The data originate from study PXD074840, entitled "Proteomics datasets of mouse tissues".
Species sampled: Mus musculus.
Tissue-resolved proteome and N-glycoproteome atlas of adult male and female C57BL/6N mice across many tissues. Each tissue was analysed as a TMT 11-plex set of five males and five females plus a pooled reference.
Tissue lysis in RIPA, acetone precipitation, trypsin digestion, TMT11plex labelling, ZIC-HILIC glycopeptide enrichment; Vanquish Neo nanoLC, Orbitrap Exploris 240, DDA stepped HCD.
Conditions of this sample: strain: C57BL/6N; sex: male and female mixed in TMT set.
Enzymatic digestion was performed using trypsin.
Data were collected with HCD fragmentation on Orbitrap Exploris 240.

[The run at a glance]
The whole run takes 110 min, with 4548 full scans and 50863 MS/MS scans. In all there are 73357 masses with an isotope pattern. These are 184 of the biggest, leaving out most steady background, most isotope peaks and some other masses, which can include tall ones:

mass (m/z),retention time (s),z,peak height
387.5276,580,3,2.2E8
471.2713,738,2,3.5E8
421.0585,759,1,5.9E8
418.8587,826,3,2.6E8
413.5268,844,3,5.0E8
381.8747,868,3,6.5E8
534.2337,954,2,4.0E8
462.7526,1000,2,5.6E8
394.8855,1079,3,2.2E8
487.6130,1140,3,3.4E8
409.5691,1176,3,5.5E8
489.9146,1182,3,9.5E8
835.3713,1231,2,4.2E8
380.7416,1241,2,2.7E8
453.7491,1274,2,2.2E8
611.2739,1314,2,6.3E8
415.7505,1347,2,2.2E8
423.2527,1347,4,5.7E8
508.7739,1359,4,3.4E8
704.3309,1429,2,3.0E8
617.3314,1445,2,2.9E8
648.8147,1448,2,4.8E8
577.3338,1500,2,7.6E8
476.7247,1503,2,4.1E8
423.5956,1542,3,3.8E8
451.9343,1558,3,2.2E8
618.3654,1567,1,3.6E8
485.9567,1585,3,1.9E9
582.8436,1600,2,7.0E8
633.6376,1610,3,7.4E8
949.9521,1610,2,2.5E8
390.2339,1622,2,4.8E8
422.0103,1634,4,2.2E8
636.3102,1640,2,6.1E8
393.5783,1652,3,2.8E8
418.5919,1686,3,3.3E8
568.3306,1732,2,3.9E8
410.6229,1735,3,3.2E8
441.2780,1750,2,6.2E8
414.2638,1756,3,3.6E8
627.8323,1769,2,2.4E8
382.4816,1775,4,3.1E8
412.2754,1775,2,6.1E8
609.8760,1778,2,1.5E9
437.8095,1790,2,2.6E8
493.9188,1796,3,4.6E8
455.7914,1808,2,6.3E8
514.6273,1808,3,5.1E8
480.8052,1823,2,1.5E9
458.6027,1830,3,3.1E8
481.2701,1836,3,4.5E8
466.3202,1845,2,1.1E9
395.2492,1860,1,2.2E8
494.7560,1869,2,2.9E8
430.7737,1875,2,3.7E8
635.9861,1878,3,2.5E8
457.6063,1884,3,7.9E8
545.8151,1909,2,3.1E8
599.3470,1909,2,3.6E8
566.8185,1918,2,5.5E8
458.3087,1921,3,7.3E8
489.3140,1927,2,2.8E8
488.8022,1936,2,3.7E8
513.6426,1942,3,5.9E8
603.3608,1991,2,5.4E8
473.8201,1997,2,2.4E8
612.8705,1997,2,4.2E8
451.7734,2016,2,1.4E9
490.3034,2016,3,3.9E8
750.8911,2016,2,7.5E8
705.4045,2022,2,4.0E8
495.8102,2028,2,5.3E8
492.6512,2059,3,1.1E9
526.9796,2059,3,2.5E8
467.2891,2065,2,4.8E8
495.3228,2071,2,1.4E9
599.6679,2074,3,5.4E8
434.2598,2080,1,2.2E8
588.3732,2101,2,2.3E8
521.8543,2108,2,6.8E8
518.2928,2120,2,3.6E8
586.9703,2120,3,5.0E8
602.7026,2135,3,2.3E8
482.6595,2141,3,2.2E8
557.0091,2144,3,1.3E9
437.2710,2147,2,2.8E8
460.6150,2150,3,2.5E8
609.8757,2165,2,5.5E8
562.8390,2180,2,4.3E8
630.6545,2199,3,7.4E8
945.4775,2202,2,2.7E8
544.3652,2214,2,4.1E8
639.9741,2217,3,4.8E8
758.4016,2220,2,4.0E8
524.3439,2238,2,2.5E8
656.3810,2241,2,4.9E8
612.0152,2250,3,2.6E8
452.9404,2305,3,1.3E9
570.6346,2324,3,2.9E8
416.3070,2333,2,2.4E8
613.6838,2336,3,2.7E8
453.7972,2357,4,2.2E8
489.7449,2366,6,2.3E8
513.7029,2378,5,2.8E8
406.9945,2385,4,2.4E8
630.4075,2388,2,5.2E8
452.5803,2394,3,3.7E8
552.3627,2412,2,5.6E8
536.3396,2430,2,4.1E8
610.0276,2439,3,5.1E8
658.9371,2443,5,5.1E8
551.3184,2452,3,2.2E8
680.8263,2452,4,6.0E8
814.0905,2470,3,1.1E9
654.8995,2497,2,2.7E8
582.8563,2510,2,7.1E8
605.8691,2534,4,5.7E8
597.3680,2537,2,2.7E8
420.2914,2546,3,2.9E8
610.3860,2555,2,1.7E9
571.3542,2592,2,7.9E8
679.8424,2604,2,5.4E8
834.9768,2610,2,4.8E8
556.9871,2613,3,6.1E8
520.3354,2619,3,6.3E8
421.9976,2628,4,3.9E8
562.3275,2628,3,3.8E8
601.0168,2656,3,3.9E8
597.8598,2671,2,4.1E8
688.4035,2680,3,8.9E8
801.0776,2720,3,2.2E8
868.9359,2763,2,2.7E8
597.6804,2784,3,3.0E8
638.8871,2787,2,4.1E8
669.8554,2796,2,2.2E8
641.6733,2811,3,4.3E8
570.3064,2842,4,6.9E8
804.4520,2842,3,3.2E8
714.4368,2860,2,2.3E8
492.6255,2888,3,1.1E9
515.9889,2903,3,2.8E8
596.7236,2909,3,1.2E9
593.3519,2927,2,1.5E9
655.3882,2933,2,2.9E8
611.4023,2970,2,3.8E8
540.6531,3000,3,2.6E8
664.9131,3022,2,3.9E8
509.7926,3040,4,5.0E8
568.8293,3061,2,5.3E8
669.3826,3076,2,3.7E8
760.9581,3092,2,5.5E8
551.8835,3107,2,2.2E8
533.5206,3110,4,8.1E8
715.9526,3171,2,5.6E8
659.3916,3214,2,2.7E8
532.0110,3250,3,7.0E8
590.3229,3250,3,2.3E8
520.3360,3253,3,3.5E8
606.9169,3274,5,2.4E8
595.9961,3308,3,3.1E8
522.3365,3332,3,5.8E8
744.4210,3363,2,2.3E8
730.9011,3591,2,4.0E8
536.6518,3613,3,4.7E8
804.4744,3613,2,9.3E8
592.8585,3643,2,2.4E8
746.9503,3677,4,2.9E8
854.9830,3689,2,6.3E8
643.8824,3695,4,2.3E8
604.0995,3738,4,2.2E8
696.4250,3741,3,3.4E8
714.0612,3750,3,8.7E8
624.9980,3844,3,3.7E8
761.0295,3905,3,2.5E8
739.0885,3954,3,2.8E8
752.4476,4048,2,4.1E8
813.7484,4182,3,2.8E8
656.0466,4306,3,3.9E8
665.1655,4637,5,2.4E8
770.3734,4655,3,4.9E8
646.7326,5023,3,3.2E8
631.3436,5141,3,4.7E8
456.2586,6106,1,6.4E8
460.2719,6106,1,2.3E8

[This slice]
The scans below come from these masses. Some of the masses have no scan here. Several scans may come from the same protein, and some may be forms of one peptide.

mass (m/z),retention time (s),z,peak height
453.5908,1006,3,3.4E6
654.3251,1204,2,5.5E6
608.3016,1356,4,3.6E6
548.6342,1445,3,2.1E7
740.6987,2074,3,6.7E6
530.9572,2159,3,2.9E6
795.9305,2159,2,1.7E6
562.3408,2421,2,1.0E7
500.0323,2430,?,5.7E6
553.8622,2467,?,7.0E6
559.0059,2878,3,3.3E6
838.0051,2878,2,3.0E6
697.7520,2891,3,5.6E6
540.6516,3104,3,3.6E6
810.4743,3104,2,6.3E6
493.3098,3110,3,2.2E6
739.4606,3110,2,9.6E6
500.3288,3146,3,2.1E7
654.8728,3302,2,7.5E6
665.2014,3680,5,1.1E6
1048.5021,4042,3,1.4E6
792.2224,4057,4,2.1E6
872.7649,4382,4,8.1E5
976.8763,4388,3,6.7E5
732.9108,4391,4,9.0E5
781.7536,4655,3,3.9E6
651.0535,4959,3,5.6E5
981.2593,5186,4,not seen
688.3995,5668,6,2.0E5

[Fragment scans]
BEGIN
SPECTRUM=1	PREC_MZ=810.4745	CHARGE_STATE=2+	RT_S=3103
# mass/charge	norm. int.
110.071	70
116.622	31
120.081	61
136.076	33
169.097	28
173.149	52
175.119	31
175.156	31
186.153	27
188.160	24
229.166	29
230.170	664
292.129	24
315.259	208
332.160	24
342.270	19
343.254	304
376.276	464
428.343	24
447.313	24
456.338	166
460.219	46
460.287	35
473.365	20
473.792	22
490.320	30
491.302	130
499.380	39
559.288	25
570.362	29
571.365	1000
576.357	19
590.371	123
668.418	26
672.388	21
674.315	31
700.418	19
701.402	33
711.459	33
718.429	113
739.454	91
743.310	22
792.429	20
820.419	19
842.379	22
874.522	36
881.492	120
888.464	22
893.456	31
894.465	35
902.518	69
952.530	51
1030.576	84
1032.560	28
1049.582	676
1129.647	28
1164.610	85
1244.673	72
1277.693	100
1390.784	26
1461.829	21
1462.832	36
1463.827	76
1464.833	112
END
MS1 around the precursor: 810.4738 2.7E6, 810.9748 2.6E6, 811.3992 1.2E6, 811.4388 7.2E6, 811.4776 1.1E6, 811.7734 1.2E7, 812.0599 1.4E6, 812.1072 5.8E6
Interpretation: [TMT6plex]-ILDPAYQVDK[TMT6plex]
Reliability: 0.99
Source protein: Myosin-binding protein C, slow-type (Mybpc1, A0A571BEN1)
Fragment annotation:
immonium Y	136.076
internal PA	169.097
intact tag	230.170
internal YQ	292.129
a1	315.259
internal PAY	332.160
b1	343.254
y1	376.276
a2	428.343
b2	456.338
internal PAYQ	460.219
y2	491.302
internal PAYQV	559.288
b3	571.365
y3	590.371
b4	668.418
internal PAYQVD	674.315
y4-H2O	700.418
y4-NH3	701.402
a5	711.459
y4	718.429
b5	739.454
a6	874.522
y5	881.492
b6	902.518
y6	952.530
b7	1030.576
y7-NH3	1032.560
y7	1049.582
b8	1129.647
y8	1164.610
b9	1244.673
y9	1277.693

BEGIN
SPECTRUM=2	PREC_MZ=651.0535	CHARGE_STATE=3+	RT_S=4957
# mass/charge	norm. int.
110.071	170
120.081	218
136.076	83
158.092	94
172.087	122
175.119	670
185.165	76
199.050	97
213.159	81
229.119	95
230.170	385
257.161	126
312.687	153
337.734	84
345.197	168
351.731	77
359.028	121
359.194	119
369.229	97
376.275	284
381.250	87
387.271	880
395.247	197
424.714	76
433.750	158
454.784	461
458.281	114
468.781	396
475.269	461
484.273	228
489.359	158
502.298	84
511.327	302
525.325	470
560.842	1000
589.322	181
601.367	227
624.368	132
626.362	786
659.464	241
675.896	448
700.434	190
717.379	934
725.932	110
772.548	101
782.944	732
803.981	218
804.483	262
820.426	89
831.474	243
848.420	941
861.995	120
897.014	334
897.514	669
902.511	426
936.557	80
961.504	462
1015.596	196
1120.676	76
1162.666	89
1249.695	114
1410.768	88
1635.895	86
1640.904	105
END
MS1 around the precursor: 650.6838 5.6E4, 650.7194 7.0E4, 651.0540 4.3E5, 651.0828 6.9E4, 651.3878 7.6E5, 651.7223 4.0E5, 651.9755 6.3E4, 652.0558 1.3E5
Interpretation: [TMT6plex]-DK[TMT6plex]SFLAMVVDIVR
Reliability: 0.99
Source protein: Pyridoxal kinase (Pdxk, Q8K183)
Fragment annotation:
immonium F	120.081
y1-NH3	158.092
y1	175.119
internal IV-CO	185.165
internal IV	213.159
internal DI	229.119
intact tag	230.170
y2-NH3	257.161
b1	345.197
b2++	351.731
y3	387.271
b3++	395.247
b4++	468.781
y4	502.298
b5++	525.325
b6++	560.842
y5	601.367
b7++	626.362
b8++	675.896
y6	700.434
b10++	782.944
y12++	803.981
y12++ isotope	804.483
y7	831.474
y8	902.511
b4	936.557
y9	1015.596
b6	1120.676
y10	1162.666
y11	1249.695

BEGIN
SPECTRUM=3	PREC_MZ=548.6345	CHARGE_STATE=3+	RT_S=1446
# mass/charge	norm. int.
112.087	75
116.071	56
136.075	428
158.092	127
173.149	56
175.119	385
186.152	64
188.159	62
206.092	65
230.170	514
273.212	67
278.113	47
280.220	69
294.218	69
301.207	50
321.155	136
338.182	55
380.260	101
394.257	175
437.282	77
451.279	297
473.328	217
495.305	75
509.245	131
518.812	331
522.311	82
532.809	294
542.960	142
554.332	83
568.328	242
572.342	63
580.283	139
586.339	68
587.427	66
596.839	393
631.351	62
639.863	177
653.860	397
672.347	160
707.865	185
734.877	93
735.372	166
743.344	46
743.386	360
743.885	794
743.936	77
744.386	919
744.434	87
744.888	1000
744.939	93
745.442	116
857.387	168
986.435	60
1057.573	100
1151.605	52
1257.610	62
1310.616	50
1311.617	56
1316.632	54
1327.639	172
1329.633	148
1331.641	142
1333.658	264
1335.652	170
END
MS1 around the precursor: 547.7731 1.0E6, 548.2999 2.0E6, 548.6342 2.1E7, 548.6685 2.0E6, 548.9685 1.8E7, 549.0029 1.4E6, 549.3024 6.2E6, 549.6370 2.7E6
Interpretation: [TMT6plex]-AK[TMT6plex]ENYAGNYR
Reliability: 0.99
Source protein: Myosin-binding protein C, slow-type (Mybpc1, A0A571BEN1)
Fragment annotation:
immonium R-NH3	112.087
immonium Y	136.075
y1-NH3	158.092
y1	175.119
intact tag	230.170
a1	273.212
b1	301.207
y2-NH3	321.155
y2	338.182
b3++	394.257
b4++	451.279
y4	509.245
b5++	532.809
precursor-NH3+++	542.960
b6++	568.328
y5	580.283
b7++	596.839
b8++	653.860
y9++	672.347
y6	743.344
y7	857.387
y8	986.435

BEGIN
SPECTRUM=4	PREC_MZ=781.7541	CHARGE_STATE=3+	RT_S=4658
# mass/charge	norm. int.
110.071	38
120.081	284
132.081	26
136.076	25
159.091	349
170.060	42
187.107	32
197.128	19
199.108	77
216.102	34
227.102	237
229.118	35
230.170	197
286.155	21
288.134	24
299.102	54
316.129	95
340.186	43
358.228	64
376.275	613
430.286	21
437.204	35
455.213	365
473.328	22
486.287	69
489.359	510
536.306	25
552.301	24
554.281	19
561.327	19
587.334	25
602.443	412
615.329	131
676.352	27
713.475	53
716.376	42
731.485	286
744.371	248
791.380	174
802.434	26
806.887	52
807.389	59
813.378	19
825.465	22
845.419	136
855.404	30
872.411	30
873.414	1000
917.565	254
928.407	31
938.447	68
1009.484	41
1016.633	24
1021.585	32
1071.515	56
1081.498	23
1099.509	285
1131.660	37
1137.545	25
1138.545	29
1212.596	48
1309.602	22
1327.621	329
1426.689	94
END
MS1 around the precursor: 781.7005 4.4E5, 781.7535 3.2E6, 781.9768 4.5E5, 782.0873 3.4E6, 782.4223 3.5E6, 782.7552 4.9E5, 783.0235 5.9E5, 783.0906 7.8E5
Interpretation: [TMT6plex]-QQEEEPEIDVWELLK[TMT6plex]
Reliability: 0.99
Source protein: Myosin-binding protein C, slow-type (Mybpc1, A0A571BEN1)
Fragment annotation:
immonium W	159.091
internal EP-CO	199.108
internal EP	227.102
internal ID	229.118
intact tag	230.170
internal VW	286.155
internal WE-CO	288.134
internal WE	316.129
internal PEI	340.186
b1	358.228
y1	376.275
internal PEID	455.213
b2	486.287
y2	489.359
internal PEIDV	554.281
a3	587.334
y3	602.443
b3	615.329
y4-H2O	713.475
a4	716.376
y4	731.485
b4	744.371
a5	845.419
b5-H2O	855.404
b5	873.414
y5	917.565
y6	1016.633
a7	1071.515
b7-H2O	1081.498
b7	1099.509
y7	1131.660
b8	1212.596
b9-H2O	1309.602
b9	1327.621
b10	1426.689

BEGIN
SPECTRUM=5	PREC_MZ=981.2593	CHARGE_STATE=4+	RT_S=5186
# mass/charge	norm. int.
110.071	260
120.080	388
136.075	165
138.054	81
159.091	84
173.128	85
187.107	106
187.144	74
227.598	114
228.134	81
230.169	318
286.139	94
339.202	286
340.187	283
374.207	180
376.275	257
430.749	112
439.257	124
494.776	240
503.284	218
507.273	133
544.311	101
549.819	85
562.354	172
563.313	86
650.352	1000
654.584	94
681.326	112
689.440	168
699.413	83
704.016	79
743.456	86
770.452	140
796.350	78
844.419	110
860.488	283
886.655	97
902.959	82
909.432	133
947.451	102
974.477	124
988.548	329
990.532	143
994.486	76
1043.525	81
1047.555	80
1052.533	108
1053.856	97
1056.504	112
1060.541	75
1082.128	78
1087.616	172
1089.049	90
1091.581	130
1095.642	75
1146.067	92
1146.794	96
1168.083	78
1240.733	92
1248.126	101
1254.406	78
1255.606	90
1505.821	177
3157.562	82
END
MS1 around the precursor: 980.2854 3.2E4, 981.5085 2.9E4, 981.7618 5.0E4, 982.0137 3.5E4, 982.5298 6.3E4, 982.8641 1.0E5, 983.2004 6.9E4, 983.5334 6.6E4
Interpretation: [TMT6plex]-AAMFPLQVLGFEVDAVNSVQFSNHTGYAHWK[TMT6plex]
Reliability: 0.90
Source protein: Pyridoxal kinase (Pdxk, Q8K183)
Fragment annotation:
immonium H	110.071
immonium F	120.080
immonium Y	136.075
immonium W	159.091
internal SV	187.107
internal QV	228.134
intact tag	230.169
internal VDA	286.139
internal PLQ	339.202
y1	376.275
b3	503.284
y2	562.354
b4	650.352
y3	699.413
y4	770.452
y12-NH3++	844.419
b6	860.488
b7	988.548
y6	990.532
y15-NH3++	994.486
y16-H2O++	1043.525
y16++	1052.533
b8	1087.616
y7	1091.581

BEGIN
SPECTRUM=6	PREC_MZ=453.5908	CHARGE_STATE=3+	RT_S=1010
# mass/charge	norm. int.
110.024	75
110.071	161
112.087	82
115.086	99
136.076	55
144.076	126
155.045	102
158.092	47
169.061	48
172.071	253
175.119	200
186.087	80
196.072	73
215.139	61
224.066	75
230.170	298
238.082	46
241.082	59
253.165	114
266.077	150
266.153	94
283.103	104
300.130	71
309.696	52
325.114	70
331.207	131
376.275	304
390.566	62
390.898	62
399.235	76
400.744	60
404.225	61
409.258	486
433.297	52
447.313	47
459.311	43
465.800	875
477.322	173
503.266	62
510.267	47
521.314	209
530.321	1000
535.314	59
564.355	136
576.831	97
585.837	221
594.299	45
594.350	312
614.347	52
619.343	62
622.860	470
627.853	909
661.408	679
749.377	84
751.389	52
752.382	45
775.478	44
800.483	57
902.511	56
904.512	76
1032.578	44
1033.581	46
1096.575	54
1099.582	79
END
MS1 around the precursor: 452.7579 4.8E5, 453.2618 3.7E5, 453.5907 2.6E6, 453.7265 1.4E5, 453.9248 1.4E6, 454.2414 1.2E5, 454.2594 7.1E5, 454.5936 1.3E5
Interpretation: NGQEIRPSTK[TMT6plex]
Reliability: 0.99
Source protein: Myosin-binding protein C, slow-type (Mybpc1, A0A571BEN1)
Fragment annotation:
immonium R-NH3	112.087
a2	144.076
b2-NH3	155.045
internal GQ-CO	158.092
b2	172.071
internal GQ	186.087
intact tag	230.170
b3-NH3	283.103
b3	300.130
y4++	331.207
y1	376.275
internal EIR	399.235
y5-NH3++	400.744
y5++	409.258
y2-H2O	459.311
y6++	465.800
y2	477.322
y7-H2O++	521.314
y7++	530.321
y3	564.355
y8-NH3++	585.837
y8++	594.350
y9-NH3++	614.347
y9++	622.860
y4	661.408
y5-NH3	800.483

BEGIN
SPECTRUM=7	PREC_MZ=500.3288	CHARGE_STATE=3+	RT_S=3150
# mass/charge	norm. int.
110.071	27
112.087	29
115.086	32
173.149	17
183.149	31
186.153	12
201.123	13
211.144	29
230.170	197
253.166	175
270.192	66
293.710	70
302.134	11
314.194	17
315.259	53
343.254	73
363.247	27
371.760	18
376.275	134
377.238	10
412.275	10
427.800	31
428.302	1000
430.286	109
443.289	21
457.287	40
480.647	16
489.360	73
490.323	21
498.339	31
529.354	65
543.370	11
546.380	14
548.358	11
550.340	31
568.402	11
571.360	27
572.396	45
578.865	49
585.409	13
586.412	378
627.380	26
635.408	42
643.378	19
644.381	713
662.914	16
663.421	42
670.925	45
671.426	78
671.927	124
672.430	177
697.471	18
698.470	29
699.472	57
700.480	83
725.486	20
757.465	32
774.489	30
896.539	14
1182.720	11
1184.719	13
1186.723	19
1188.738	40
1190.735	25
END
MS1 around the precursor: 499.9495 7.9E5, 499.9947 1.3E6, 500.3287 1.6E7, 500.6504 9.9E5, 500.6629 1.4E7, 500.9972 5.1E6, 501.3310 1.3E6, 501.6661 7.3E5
Interpretation: [TMT6plex]-LSVDLRPLK[TMT6plex]
Reliability: 0.99
Source protein: Myosin-binding protein C, slow-type (Mybpc1, A0A571BEN1)
Fragment annotation:
immonium R-NH3	112.087
internal PL-CO	183.149
internal PL	211.144
intact tag	230.170
internal LR	270.192
y3++	293.710
internal SVD	302.134
a1	315.259
b1	343.254
y4-NH3++	363.247
y4++	371.760
y1	376.275
b2-H2O	412.275
y5++	428.302
b2	430.286
b6++	457.287
y2	489.360
b3	529.354
y3-H2O	568.402
y8++	578.865
y3	586.412
b4	644.381
y4-NH3	725.486
b5	757.465
b6-NH3	896.539

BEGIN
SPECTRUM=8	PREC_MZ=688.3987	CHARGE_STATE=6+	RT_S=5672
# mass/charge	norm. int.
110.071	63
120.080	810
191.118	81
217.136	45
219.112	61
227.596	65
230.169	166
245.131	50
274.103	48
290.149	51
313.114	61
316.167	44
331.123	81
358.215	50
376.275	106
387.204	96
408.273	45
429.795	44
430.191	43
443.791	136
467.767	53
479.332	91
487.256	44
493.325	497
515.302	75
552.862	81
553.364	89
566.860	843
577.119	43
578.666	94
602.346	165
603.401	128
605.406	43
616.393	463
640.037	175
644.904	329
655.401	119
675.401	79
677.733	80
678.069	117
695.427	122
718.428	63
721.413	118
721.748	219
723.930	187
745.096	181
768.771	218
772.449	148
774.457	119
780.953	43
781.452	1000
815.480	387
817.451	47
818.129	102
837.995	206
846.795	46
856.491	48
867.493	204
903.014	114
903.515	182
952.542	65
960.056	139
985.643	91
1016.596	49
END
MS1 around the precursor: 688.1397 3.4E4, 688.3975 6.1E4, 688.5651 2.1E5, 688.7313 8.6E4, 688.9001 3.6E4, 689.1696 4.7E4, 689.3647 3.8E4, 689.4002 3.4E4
Interpretation: [TMT6plex]-K[TMT6plex]VEAVFVGTGDLFAAMLLAWTHK[TMT6plex]HPDNLK[TMT6plex]
Reliability: 0.99
Source protein: Pyridoxal kinase (Pdxk, Q8K183)
Fragment annotation:
immonium H	110.071
immonium F	120.080
internal FA-CO	191.118
internal ML-CO	217.136
internal FA	219.112
intact tag	230.169
internal ML	245.131
internal TGD	274.103
internal FAA	290.149
internal AML	316.167
internal GTGD	331.123
internal MLL	358.215
y1	376.275
internal AAML	387.204
b3++	408.273
b4++	443.791
y6-H2O++	467.767
b5++	493.325
b6++	566.860
y10+++	578.666
y11+++	602.346
y3	603.401
b7++	616.393
y12+++	640.037
b8++	644.904
y7++	655.401
y13+++	677.733
y13+++ isotope	678.069
b9++	695.427
y4	718.428
y14+++	721.413
y14+++ isotope	721.748
y15+++	745.096
y16+++	768.771
b11-H2O++	772.449
y9++	774.457
b11++	781.452
y5	815.480
b12++	837.995
y10++	867.493
y11++	903.014
y11++ isotope	903.515
y6	952.542
b5	985.643

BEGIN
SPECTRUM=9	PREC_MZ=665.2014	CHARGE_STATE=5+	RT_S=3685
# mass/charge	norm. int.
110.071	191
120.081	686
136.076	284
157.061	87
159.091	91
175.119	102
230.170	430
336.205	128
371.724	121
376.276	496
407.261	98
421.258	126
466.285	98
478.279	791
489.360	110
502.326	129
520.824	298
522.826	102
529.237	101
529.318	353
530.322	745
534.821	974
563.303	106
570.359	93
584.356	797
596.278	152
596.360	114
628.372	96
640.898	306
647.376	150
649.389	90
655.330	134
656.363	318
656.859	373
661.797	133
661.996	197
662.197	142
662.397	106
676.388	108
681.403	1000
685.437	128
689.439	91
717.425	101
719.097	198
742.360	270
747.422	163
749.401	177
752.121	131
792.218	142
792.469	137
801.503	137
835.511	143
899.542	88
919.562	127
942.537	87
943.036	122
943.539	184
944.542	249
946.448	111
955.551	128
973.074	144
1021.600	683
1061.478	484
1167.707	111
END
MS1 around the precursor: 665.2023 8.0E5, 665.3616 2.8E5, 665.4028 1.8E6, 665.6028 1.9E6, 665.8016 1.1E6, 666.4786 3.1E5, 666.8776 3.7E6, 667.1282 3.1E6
Interpretation: [TMT6plex]-RVGEAVNLVIPFQGK[TMT6plex]PRPELTWK[TMT6plex]
Reliability: 0.99
Source protein: Myosin-binding protein C, slow-type (Mybpc1, A0A571BEN1)
Fragment annotation:
immonium F	120.081
immonium W	159.091
intact tag	230.170
b4++	336.205
b5++	371.724
y1	376.276
b6++	421.258
b7++	478.279
b8++	534.821
b9++	584.356
y8++	628.372
b10++	640.898
precursor-NH3^5	661.797
precursor-NH3^5 isotope	661.996
precursor-NH3^5 2nd isotope	662.197
precursor-NH3^5 3rd isotope	662.397
y13+++	681.403
y14+++	719.097
y15+++	752.121
y10++	835.511
y11++	899.542
b7	955.551
y12++	973.074
y13++	1021.600
b9	1167.707

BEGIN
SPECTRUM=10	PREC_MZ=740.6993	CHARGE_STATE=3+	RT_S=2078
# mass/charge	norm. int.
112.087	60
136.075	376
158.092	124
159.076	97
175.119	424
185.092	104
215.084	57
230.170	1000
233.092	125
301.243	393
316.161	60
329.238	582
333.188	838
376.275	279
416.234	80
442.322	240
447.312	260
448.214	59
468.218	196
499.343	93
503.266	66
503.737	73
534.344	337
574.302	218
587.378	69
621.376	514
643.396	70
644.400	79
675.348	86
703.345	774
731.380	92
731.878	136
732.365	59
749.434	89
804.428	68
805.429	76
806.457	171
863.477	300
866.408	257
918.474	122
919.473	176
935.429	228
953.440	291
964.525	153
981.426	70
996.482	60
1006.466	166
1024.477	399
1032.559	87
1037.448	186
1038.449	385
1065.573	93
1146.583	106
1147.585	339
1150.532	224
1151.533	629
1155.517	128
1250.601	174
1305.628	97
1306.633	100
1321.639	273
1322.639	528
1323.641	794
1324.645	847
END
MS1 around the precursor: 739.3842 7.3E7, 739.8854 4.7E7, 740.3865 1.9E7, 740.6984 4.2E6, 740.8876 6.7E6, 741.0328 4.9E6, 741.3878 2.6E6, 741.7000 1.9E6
Interpretation: [TMT6plex]-ADSAEYSAMTTGGQSSAK[TMT6plex]
Reliability: 0.99
Source protein: Myosin-binding protein C, slow-type (Mybpc1, A0A571BEN1)
Fragment annotation:
immonium Y	136.075
intact tag	230.170
y1	376.275
b2	416.234
y2	447.312
b3	503.266
y3	534.344
b4	574.302
y4	621.376
a5	675.348
b5	703.345
y5	749.434
y6	806.457
y7	863.477
b6	866.408
b7-H2O	935.429
b7	953.440
y8	964.525
a8	996.482
b8-H2O	1006.466
b8	1024.477
y9	1065.573
b9	1155.517
Apparently also in the isolation window: [TMT6plex]-VIGSGC[Carbamidomethyl]NLDSAR [z=2] - y1 175.119, y3 333.188, b2 442.322, y4 448.214, b3 499.343, b5 643.396

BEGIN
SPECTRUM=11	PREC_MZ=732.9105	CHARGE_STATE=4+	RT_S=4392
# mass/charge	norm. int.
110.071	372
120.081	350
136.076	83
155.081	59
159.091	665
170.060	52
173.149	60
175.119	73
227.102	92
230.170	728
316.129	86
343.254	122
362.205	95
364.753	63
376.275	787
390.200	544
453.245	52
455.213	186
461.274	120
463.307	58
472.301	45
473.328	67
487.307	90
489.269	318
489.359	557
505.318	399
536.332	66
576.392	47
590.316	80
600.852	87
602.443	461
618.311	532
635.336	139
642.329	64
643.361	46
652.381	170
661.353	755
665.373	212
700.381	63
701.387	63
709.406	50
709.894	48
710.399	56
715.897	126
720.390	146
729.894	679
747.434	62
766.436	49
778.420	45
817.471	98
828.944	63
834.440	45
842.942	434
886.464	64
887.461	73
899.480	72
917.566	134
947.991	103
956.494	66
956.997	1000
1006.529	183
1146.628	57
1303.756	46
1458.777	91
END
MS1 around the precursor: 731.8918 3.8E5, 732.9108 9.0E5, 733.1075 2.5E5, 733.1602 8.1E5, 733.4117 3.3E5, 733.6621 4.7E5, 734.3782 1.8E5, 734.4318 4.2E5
Relative to scan 4, this peptide measures about 585.37 Da heavier. Recurring here: that scan's y1, y2, y3 and y5. Shifted by that mass: that scan's b5 to 1458.777 (b8 here).
Interpretation: [TMT6plex]-EVK[TMT6plex]QQEEEPEIDVWELLK[TMT6plex]
Reliability: 0.99
Source protein: Myosin-binding protein C, slow-type (Mybpc1, A0A571BEN1)
Fragment annotation:
immonium W	159.091
internal EP	227.102
intact tag	230.170
internal WE	316.129
y1	376.275
internal PEID	455.213
b4++	472.301
y2	489.359
b5++	536.332
b6++	600.852
y3	602.443
y17++++	643.361
b7++	665.373
b8++	729.894
b9++	778.420
b10++	842.942
b11++	899.480
y5	917.566
b12-H2O++	947.991
b12++	956.997
b13++	1006.529
b8	1458.777

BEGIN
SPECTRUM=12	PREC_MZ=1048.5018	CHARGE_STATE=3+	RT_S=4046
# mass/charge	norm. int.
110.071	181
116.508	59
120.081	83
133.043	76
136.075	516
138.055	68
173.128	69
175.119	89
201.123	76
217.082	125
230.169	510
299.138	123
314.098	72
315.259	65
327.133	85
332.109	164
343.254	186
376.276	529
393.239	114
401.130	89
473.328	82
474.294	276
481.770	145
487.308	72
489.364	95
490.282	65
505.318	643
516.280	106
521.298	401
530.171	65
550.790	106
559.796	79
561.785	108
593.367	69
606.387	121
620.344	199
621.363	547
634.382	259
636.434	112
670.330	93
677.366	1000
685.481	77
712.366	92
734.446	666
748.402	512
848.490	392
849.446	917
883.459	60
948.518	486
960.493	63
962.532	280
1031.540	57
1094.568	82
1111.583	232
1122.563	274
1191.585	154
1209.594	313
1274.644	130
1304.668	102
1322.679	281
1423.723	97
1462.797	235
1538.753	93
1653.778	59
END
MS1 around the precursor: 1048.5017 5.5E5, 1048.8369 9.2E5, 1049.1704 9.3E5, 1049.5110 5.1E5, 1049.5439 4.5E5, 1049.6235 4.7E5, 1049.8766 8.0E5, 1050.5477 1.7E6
Interpretation: [TMT6plex]-IMFINNC[Carbamidomethyl]SLTDDSEYYVTAGDEK[TMT6plex]
Reliability: 0.99
Source protein: Myosin-binding protein C, slow-type (Mybpc1, A0A571BEN1)
Fragment annotation:
immonium F	120.081
immonium C(cam)	133.043
immonium Y	136.075
internal SL-CO	173.128
internal SL	201.123
internal TD	217.082
intact tag	230.169
internal YY-CO	299.138
internal TDD-H2O	314.098
a1	315.259
internal YY	327.133
internal TDD	332.109
b1	343.254
y1	376.276
b2	474.294
y2-H2O	487.308
y2	505.318
a3	593.367
y3	620.344
b3	621.363
y4	677.366
b4	734.446
y5	748.402
b5	848.490
y6	849.446
y7	948.518
b6	962.532
a7	1094.568
y8	1111.583
b7	1122.563
b8-H2O	1191.585
b8	1209.594
y9	1274.644
b9-H2O	1304.668
b9	1322.679
b10	1423.723
b11	1538.753
b12	1653.778

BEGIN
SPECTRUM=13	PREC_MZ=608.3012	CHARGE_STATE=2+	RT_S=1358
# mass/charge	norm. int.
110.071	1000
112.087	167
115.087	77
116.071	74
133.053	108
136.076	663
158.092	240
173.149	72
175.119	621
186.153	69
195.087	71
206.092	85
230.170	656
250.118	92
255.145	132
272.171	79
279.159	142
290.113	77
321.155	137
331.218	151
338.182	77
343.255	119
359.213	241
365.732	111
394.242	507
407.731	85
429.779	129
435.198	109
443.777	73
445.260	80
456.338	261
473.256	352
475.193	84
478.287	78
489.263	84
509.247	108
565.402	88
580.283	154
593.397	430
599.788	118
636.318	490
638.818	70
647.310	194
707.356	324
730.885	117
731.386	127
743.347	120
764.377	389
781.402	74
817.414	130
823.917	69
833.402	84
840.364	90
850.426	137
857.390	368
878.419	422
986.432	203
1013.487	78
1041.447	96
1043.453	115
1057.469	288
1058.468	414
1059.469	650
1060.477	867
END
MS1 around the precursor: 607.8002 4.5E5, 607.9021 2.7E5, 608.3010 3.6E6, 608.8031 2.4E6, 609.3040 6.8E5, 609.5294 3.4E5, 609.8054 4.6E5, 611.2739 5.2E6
Relative to scan 3, this peptide measures about 428.29 Da lighter. The peaks in common include that scan's y1, y2, y4, y5, y6 and y7.
Interpretation: [TMT6plex]-ENYAGNYR
Reliability: 0.99
Source protein: Myosin-binding protein C, slow-type (Mybpc1, A0A571BEN1)
Fragment annotation:
immonium R-NH3	112.087
immonium Y	136.076
y1-NH3	158.092
y1	175.119
intact tag	230.170
y2-NH3	321.155
a1	331.218
y2	338.182
b1	359.213
y3-NH3	435.198
a2	445.260
b2	473.256
y4	509.247
y5	580.283
precursor-NH3++	599.788
b3	636.318
b4	707.356
y6	743.347
b5	764.377
y7-NH3	840.364
a6	850.426
y7	857.390
b6	878.419

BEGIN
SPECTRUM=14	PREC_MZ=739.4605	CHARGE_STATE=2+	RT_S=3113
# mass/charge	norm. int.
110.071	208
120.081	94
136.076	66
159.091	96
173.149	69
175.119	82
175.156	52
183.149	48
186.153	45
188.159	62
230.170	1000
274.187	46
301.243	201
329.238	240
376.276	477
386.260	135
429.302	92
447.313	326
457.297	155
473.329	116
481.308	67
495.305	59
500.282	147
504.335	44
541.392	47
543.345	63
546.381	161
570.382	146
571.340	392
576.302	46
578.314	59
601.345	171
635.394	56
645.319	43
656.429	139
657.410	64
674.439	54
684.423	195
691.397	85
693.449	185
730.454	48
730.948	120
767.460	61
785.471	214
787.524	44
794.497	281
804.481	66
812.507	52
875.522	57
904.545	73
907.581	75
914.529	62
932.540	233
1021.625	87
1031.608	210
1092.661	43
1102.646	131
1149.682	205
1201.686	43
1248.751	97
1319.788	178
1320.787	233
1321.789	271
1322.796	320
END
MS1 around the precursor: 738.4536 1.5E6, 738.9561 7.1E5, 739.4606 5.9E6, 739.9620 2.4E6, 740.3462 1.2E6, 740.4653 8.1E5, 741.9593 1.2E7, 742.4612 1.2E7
Interpretation: [TMT6plex]-VGANITFVAK[TMT6plex]
Reliability: 0.99
Source protein: Myosin-binding protein C, slow-type (Mybpc1, A0A571BEN1)
Fragment annotation:
immonium F	120.081
intact tag	230.170
a1	301.243
b1	329.238
y1	376.276
b2	386.260
a3	429.302
y2	447.313
b3	457.297
a4	543.345
y3	546.381
b4	571.340
a5	656.429
b5	684.423
y4	693.449
precursor-H2O++	730.454
precursor-NH3++	730.948
b6-H2O	767.460
b6	785.471
y5	794.497
a7	904.545
y6	907.581
b7-H2O	914.529
b7	932.540
y7	1021.625
b8	1031.608
y8	1092.661
b9	1102.646
y9	1149.682

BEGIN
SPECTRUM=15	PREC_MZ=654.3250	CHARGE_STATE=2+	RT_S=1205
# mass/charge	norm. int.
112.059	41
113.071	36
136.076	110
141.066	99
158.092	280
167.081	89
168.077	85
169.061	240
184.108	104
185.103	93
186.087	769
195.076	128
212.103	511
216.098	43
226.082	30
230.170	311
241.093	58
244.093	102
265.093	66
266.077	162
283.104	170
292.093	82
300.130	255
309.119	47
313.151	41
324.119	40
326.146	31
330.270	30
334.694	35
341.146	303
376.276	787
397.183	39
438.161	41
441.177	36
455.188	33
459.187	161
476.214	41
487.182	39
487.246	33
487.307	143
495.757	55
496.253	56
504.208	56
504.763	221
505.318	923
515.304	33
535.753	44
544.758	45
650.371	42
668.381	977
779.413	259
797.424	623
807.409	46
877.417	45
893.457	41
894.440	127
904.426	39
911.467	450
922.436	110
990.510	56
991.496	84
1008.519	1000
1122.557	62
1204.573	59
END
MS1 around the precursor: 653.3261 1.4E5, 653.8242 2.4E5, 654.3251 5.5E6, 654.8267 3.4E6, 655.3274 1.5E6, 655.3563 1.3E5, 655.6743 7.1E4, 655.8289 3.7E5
Interpretation: NANPNEYEK[TMT6plex]
Reliability: 0.99
Source protein: Myosin-binding protein C, slow-type (Mybpc1, A0A571BEN1)
Fragment annotation:
immonium Y	136.076
a2	158.092
b2-H2O	168.077
b2-NH3	169.061
internal NP-CO	184.108
b2	186.087
internal NP	212.103
internal NE-CO	216.098
internal NE-H2O	226.082
intact tag	230.170
internal NE	244.093
b3-NH3	283.104
b3	300.130
internal NPN	326.146
internal PNE	341.146
y1	376.276
b4	397.183
internal NPNE	455.188
y2-H2O	487.307
y6-H2O++	495.757
y6-NH3++	496.253
internal PNEY	504.208
y6++	504.763
y2	505.318
y3-H2O	650.371
y3	668.381
y4-H2O	779.413
y4	797.424
y5-H2O	893.457
y5-NH3	894.440
y5	911.467
y6-H2O	990.510
y6-NH3	991.496
y6	1008.519
y7	1122.557

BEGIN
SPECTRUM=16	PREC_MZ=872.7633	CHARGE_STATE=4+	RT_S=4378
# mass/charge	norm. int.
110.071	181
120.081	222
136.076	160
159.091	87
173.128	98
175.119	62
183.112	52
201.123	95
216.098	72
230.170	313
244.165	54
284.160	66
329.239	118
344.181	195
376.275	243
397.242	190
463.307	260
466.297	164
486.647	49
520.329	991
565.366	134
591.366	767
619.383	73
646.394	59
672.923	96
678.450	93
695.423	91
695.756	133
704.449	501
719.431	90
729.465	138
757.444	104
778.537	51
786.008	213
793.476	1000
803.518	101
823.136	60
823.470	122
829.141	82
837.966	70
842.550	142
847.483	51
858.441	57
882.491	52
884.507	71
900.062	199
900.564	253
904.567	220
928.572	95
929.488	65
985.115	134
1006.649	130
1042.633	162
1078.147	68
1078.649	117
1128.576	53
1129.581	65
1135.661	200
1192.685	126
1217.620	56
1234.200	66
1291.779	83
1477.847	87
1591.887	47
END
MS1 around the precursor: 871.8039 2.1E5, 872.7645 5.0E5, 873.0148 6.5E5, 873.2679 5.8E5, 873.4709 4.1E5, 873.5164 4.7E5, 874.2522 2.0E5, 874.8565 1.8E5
Interpretation: [TMT6plex]-VHVIDPPK[TMT6plex]IILDGLDADNTVTVIAGSK[TMT6plex]
Reliability: 0.99
Source protein: Myosin-binding protein C, slow-type (Mybpc1, A0A571BEN1)
Fragment annotation:
immonium H	110.071
internal TV-CO	173.128
internal TV-H2O	183.112
internal TV	201.123
internal NT	216.098
intact tag	230.170
b1	329.239
y1	376.275
b5++	397.242
y2	463.307
b2	466.297
b9+++	486.647
y3	520.329
b3	565.366
y4	591.366
b13+++	619.383
b8++	672.923
b4	678.450
b15+++	695.423
b15+++ isotope	695.756
y5	704.449
b9++	729.465
b17+++	757.444
internal PPK[TMT6plex]II	778.537
b10++	786.008
b5	793.476
y6	803.518
b19+++	829.141
b11++	842.550
b12++	900.062
b12++ isotope	900.564
y7	904.567
b13++	928.572
b14++	985.115
b15++	1042.633
b16++	1078.147
b16++ isotope	1078.649
b17++	1135.661
b18++	1192.685
b19-H2O++	1234.200

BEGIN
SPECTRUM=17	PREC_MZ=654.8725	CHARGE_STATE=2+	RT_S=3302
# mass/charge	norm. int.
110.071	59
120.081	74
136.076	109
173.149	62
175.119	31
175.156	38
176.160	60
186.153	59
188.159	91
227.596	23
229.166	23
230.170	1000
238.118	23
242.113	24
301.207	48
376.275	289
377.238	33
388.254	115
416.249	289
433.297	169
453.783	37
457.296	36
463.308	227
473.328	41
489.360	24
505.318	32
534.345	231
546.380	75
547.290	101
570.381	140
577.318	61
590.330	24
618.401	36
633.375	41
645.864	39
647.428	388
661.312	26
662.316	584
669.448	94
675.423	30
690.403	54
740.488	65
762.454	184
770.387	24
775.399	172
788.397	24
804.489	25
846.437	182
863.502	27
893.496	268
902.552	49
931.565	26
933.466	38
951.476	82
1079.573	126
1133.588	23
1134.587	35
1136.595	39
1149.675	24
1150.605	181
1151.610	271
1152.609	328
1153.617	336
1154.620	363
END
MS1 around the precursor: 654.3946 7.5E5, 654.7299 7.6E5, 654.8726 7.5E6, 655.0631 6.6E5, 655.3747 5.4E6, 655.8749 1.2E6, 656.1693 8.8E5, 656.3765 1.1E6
Interpretation: [TMT6plex]-WMDLASK[TMT6plex]
Reliability: 0.99
Source protein: Myosin-binding protein C, slow-type (Mybpc1, A0A571BEN1)
Fragment annotation:
intact tag	230.170
y1	376.275
a1	388.254
b1	416.249
y2	463.308
y3	534.345
b2	547.290
precursor-H2O++	645.864
y4	647.428
b3	662.316
y5	762.454
b4	775.399
b5	846.437
y6	893.496
b6	933.466

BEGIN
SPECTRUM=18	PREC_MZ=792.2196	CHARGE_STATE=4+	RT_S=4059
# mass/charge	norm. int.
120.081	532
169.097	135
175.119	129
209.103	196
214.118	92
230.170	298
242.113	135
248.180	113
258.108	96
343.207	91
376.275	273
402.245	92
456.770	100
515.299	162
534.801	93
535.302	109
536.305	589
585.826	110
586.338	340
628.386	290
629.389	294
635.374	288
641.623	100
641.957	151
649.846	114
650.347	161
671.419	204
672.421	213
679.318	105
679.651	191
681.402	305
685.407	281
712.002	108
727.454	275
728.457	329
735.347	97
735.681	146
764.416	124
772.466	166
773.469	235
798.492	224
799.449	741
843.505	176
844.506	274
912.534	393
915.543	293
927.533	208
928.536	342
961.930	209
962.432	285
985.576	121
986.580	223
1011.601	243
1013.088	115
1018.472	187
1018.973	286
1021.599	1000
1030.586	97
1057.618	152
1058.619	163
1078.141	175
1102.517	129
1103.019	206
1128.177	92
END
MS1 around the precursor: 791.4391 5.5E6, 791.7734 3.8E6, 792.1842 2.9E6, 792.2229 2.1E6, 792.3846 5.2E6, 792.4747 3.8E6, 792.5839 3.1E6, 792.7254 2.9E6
Compared with scan 9, the neutral mass is about 156.12 Da lighter. Recurring here: that scan's y1, y13++ and y13+++. Shifted by that mass: scan 9's b9 to 1011.601 (b8 here).
Interpretation: [TMT6plex]-VGEAVNLVIPFQGK[TMT6plex]PRPELTWK[TMT6plex]
Reliability: 0.90
Source protein: Myosin-binding protein C, slow-type (Mybpc1, A0A571BEN1)
Fragment annotation:
immonium F	120.081
intact tag	230.170
internal GEA	258.108
y1	376.275
b3	515.299
b4	586.338
y13+++	681.402
b5	685.407
y9-NH3++	798.492
b6	799.449
b7	912.534
b8	1011.601
y13-NH3++	1013.088
y13++	1021.599
y14++	1078.141
Apparently also in the isolation window: [TMT6plex]-AVLDVAETGTEAAAATGVIGGIR [z=3] - y1 175.119, y4 402.245, b4 628.386, y7 671.419, b5 727.454, y8 772.466, y9 843.505, b7 927.533, y11 985.576

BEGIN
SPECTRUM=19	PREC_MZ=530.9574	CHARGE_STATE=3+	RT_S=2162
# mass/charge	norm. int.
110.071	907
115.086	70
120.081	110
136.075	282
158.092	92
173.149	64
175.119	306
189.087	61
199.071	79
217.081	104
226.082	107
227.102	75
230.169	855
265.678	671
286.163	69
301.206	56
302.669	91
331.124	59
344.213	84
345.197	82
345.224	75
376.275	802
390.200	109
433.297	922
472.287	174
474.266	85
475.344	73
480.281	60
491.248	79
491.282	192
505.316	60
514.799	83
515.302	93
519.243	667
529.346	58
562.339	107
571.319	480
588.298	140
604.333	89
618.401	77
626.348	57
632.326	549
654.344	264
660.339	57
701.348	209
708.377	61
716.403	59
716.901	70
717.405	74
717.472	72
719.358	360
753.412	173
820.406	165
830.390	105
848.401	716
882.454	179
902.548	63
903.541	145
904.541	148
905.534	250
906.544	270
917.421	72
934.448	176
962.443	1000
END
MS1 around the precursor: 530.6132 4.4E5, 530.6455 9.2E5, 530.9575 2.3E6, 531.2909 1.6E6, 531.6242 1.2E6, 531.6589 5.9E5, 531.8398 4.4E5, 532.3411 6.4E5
Interpretation: [TMT6plex]-C[Carbamidomethyl]EISENVPGK[TMT6plex]
Reliability: 0.99
Source protein: Myosin-binding protein C, slow-type (Mybpc1, A0A571BEN1)
Fragment annotation:
internal SE-CO	189.087
internal SE-H2O	199.071
internal SE	217.081
intact tag	230.169
y3++	265.678
internal SEN	331.124
y1	376.275
b1	390.200
y2	433.297
a2	491.248
b2	519.243
a3	604.333
b3	632.326
b4-H2O	701.348
b4	719.358
a5	820.406
b5-H2O	830.390
b5	848.401
a6	934.448
b6	962.443

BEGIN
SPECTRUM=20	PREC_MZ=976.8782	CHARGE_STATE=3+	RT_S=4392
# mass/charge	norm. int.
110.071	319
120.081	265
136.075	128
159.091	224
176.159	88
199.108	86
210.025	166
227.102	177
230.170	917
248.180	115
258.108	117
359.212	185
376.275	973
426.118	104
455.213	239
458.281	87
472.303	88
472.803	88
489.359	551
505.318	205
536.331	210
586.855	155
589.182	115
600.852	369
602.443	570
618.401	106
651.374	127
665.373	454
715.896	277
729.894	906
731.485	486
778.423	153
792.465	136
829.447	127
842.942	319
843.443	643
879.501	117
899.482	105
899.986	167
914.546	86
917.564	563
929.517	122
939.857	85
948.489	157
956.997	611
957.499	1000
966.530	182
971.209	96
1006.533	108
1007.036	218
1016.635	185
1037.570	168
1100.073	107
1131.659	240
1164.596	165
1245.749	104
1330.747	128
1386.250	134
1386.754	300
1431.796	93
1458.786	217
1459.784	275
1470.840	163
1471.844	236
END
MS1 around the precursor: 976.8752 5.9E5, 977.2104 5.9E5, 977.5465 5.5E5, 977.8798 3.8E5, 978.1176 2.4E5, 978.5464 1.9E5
Same neutral mass as scan 11, at another charge and at about the same time. Shared peaks include scan 11's b10++, b11++, b12++, b13++, y1, y2, y3 and y5.
Interpretation: [TMT6plex]-EVK[TMT6plex]QQEEEPEIDVWELLK[TMT6plex]
Reliability: 0.99
Source protein: Myosin-binding protein C, slow-type (Mybpc1, A0A571BEN1)
Fragment annotation:
immonium W	159.091
internal EP-CO	199.108
internal EP	227.102
intact tag	230.170
internal QE	258.108
b1	359.212
y1	376.275
internal PEID	455.213
b2	458.281
b4++	472.303
b4++ isotope	472.803
y2	489.359
b5++	536.331
b6++	600.852
y3	602.443
b7++	665.373
b8++	729.894
y4	731.485
b9++	778.423
b10++	842.942
b10++ isotope	843.443
b11++	899.482
b11++ isotope	899.986
y5	917.564
b12-NH3++	948.489
b12++	956.997
b12++ isotope	957.499
precursor-NH3+++	971.209
b13++	1006.533
b13++ isotope	1007.036
y6	1016.635
y7	1131.659
b8	1458.786
b8 isotope	1459.784
y10	1470.840
y10 isotope	1471.844

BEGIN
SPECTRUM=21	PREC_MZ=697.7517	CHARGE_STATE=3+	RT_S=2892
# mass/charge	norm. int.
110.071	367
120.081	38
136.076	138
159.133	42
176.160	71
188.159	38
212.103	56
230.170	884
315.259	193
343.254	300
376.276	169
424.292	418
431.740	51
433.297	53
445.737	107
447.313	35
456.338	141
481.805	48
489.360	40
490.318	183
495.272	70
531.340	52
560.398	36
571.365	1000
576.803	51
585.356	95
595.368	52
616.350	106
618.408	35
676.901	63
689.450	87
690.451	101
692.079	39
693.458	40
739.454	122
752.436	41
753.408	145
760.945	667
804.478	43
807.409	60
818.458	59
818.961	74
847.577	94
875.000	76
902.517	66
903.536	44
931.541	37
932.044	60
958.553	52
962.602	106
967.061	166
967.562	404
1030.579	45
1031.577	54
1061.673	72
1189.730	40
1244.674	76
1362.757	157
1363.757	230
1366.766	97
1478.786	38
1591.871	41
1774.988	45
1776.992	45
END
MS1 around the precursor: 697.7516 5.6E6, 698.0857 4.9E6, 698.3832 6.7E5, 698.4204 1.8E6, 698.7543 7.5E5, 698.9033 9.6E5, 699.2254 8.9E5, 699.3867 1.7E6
Compared with scan 1, the neutral mass is about 471.30 Da heavier. Shared peaks include that scan's b1, b2, b3, b5, b6, b7, b9 and y1. Shifted by that mass: that scan's y2 to 962.602 (y5 here), y3 to 1061.673 (y6 here), y4 to 1189.730 (y7 here).
Interpretation: [TMT6plex]-ILDPAYQVDK[TMT6plex]GGK[TMT6plex]
Reliability: 0.99
Source protein: Myosin-binding protein C, slow-type (Mybpc1, A0A571BEN1)
Fragment annotation:
immonium Y	136.076
intact tag	230.170
a1	315.259
b1	343.254
y1	376.276
y4++	424.292
y2	433.297
b2	456.338
y5++	481.805
y3	490.318
y6++	531.340
b3	571.365
y7++	595.368
y8++	676.901
precursor-NH3+++	692.079
b5	739.454
y10-NH3++	752.436
y10++	760.945
y11++	818.458
y11++ isotope	818.961
y4	847.577
y12++	875.000
b6	902.517
y5	962.602
b7	1030.579
b7 isotope	1031.577
y6	1061.673
y7	1189.730
b9	1244.674

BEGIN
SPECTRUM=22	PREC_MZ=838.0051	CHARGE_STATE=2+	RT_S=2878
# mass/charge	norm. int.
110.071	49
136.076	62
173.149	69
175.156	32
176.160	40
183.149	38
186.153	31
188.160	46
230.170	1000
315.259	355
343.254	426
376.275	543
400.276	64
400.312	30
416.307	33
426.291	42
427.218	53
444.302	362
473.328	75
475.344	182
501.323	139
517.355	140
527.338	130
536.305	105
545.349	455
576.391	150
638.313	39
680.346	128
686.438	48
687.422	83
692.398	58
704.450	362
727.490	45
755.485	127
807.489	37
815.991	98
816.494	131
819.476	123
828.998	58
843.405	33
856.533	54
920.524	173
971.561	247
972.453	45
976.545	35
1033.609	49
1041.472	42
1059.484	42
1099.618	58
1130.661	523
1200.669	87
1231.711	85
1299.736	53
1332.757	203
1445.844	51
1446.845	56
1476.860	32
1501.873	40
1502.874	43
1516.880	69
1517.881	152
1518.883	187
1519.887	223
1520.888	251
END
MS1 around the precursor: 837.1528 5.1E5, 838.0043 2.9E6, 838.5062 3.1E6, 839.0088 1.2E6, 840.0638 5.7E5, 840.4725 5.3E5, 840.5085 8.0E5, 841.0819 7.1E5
Interpretation: [TMT6plex]-ITTPLTDQTVK[TMT6plex]
Reliability: 0.99
Source protein: Myosin-binding protein C, slow-type (Mybpc1, A0A571BEN1)
Fragment annotation:
intact tag	230.170
a1	315.259
b1	343.254
y1	376.275
a2	416.307
b2-H2O	426.291
internal PLTD	427.218
b2	444.302
y2	475.344
a3	517.355
b3-H2O	527.338
b3	545.349
y3	576.391
y4-H2O	686.438
y4-NH3	687.422
y4	704.450
a5	727.490
b5	755.485
y5	819.476
precursor-H2O++	828.998
b6	856.533
y6	920.524
b7	971.561
y7	1033.609
b8	1099.618
y8	1130.661
b9	1200.669
y9	1231.711
b10	1299.736
y10	1332.757

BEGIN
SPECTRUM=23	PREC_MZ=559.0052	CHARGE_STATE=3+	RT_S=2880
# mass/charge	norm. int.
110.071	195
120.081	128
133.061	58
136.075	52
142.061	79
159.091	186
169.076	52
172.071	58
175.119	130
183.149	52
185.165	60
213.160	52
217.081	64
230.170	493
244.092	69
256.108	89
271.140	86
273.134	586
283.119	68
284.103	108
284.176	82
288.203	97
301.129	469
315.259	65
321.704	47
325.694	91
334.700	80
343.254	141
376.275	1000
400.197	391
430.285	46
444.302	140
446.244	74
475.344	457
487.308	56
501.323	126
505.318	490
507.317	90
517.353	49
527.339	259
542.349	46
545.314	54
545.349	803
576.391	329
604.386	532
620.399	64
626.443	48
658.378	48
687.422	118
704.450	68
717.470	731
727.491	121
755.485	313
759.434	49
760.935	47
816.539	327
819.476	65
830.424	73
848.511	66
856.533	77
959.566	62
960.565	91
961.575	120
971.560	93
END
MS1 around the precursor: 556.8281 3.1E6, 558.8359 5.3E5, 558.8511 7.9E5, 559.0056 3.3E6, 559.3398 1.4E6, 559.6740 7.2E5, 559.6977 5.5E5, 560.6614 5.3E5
The same neutral mass as scan 22, in a different charge state and at about the same time. Shared peaks include that scan's b5, b6, b7, y1, y2, y3, y4 and y5.
Interpretation: [TMT6plex]-ITTPLTDQTVK[TMT6plex]
Reliability: 0.99
Source protein: Myosin-binding protein C, slow-type (Mybpc1, A0A571BEN1)
Fragment annotation:
intact tag	230.170
a1	315.259
b1	343.254
y1	376.275
b2	444.302
y2	475.344
a3	517.353
b3-H2O	527.339
b3	545.349
y3	576.391
y4-NH3	687.422
y4	704.450
a5	727.491
b5	755.485
y5	819.476
b6	856.533
b7	971.560

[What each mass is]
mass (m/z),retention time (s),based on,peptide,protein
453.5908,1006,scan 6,NGQEIRPSTK[TMT6plex],Mybpc1
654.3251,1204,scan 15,NANPNEYEK[TMT6plex],Mybpc1
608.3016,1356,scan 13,[TMT6plex]-ENYAGNYR,Mybpc1
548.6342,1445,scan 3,[TMT6plex]-AK[TMT6plex]ENYAGNYR,Mybpc1
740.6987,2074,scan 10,[TMT6plex]-ADSAEYSAMTTGGQSSAK[TMT6plex],Mybpc1
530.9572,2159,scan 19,[TMT6plex]-C[Carbamidomethyl]EISENVPGK[TMT6plex],Mybpc1
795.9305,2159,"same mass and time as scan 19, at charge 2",[TMT6plex]-C[Carbamidomethyl]EISENVPGK[TMT6plex],Mybpc1
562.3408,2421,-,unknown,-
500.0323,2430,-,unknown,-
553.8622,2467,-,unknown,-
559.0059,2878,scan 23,[TMT6plex]-ITTPLTDQTVK[TMT6plex],Mybpc1
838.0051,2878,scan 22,[TMT6plex]-ITTPLTDQTVK[TMT6plex],Mybpc1
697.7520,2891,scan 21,[TMT6plex]-ILDPAYQVDK[TMT6plex]GGK[TMT6plex],Mybpc1
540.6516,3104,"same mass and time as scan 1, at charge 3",[TMT6plex]-ILDPAYQVDK[TMT6plex],Mybpc1
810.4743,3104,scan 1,[TMT6plex]-ILDPAYQVDK[TMT6plex],Mybpc1
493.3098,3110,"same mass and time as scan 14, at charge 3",[TMT6plex]-VGANITFVAK[TMT6plex],Mybpc1
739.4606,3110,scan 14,[TMT6plex]-VGANITFVAK[TMT6plex],Mybpc1
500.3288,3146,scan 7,[TMT6plex]-LSVDLRPLK[TMT6plex],Mybpc1
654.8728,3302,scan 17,[TMT6plex]-WMDLASK[TMT6plex],Mybpc1
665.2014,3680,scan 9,[TMT6plex]-RVGEAVNLVIPFQGK[TMT6plex]PRPELTWK[TMT6plex],Mybpc1
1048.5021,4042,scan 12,[TMT6plex]-IMFINNC[Carbamidomethyl]SLTDDSEYYVTAGDEK[TMT6plex],Mybpc1
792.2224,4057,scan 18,[TMT6plex]-VGEAVNLVIPFQGK[TMT6plex]PRPELTWK[TMT6plex],Mybpc1
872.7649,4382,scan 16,[TMT6plex]-VHVIDPPK[TMT6plex]IILDGLDADNTVTVIAGSK[TMT6plex],Mybpc1
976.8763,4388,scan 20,[TMT6plex]-EVK[TMT6plex]QQEEEPEIDVWELLK[TMT6plex],Mybpc1
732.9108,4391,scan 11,[TMT6plex]-EVK[TMT6plex]QQEEEPEIDVWELLK[TMT6plex],Mybpc1
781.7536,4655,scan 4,[TMT6plex]-QQEEEPEIDVWELLK[TMT6plex],Mybpc1
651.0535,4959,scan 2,[TMT6plex]-DK[TMT6plex]SFLAMVVDIVR,Pdxk
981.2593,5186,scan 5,[TMT6plex]-AAMFPLQVLGFEVDAVNSVQFSNHTGYAHWK[TMT6plex],Pdxk
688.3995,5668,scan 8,[TMT6plex]-K[TMT6plex]VEAVFVGTGDLFAAMLLAWTHK[TMT6plex]HPDNLK[TMT6plex],Pdxk

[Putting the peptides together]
- Scans 1, 3, 4, 6, 7, 9, 10, 11, 12, 13, 14, 15, 16, 17, 18, 19, 20, 21, 22 and 23: 18 peptides of Myosin-binding protein C, slow-type (Mybpc1, A0A571BEN1). These scans cover residues 58-67, 86-92, 119-128, 185-211, 244-256, 275-284, 295-317, 395-432, 441-450, 503-529 and 821-843 of its 1139 residues.
- Scans 2, 5 and 8: 3 peptides of Pyridoxal kinase (Pdxk, Q8K183). These scans cover residues 23-53, 87-99 and 225-253 of its 312 residues.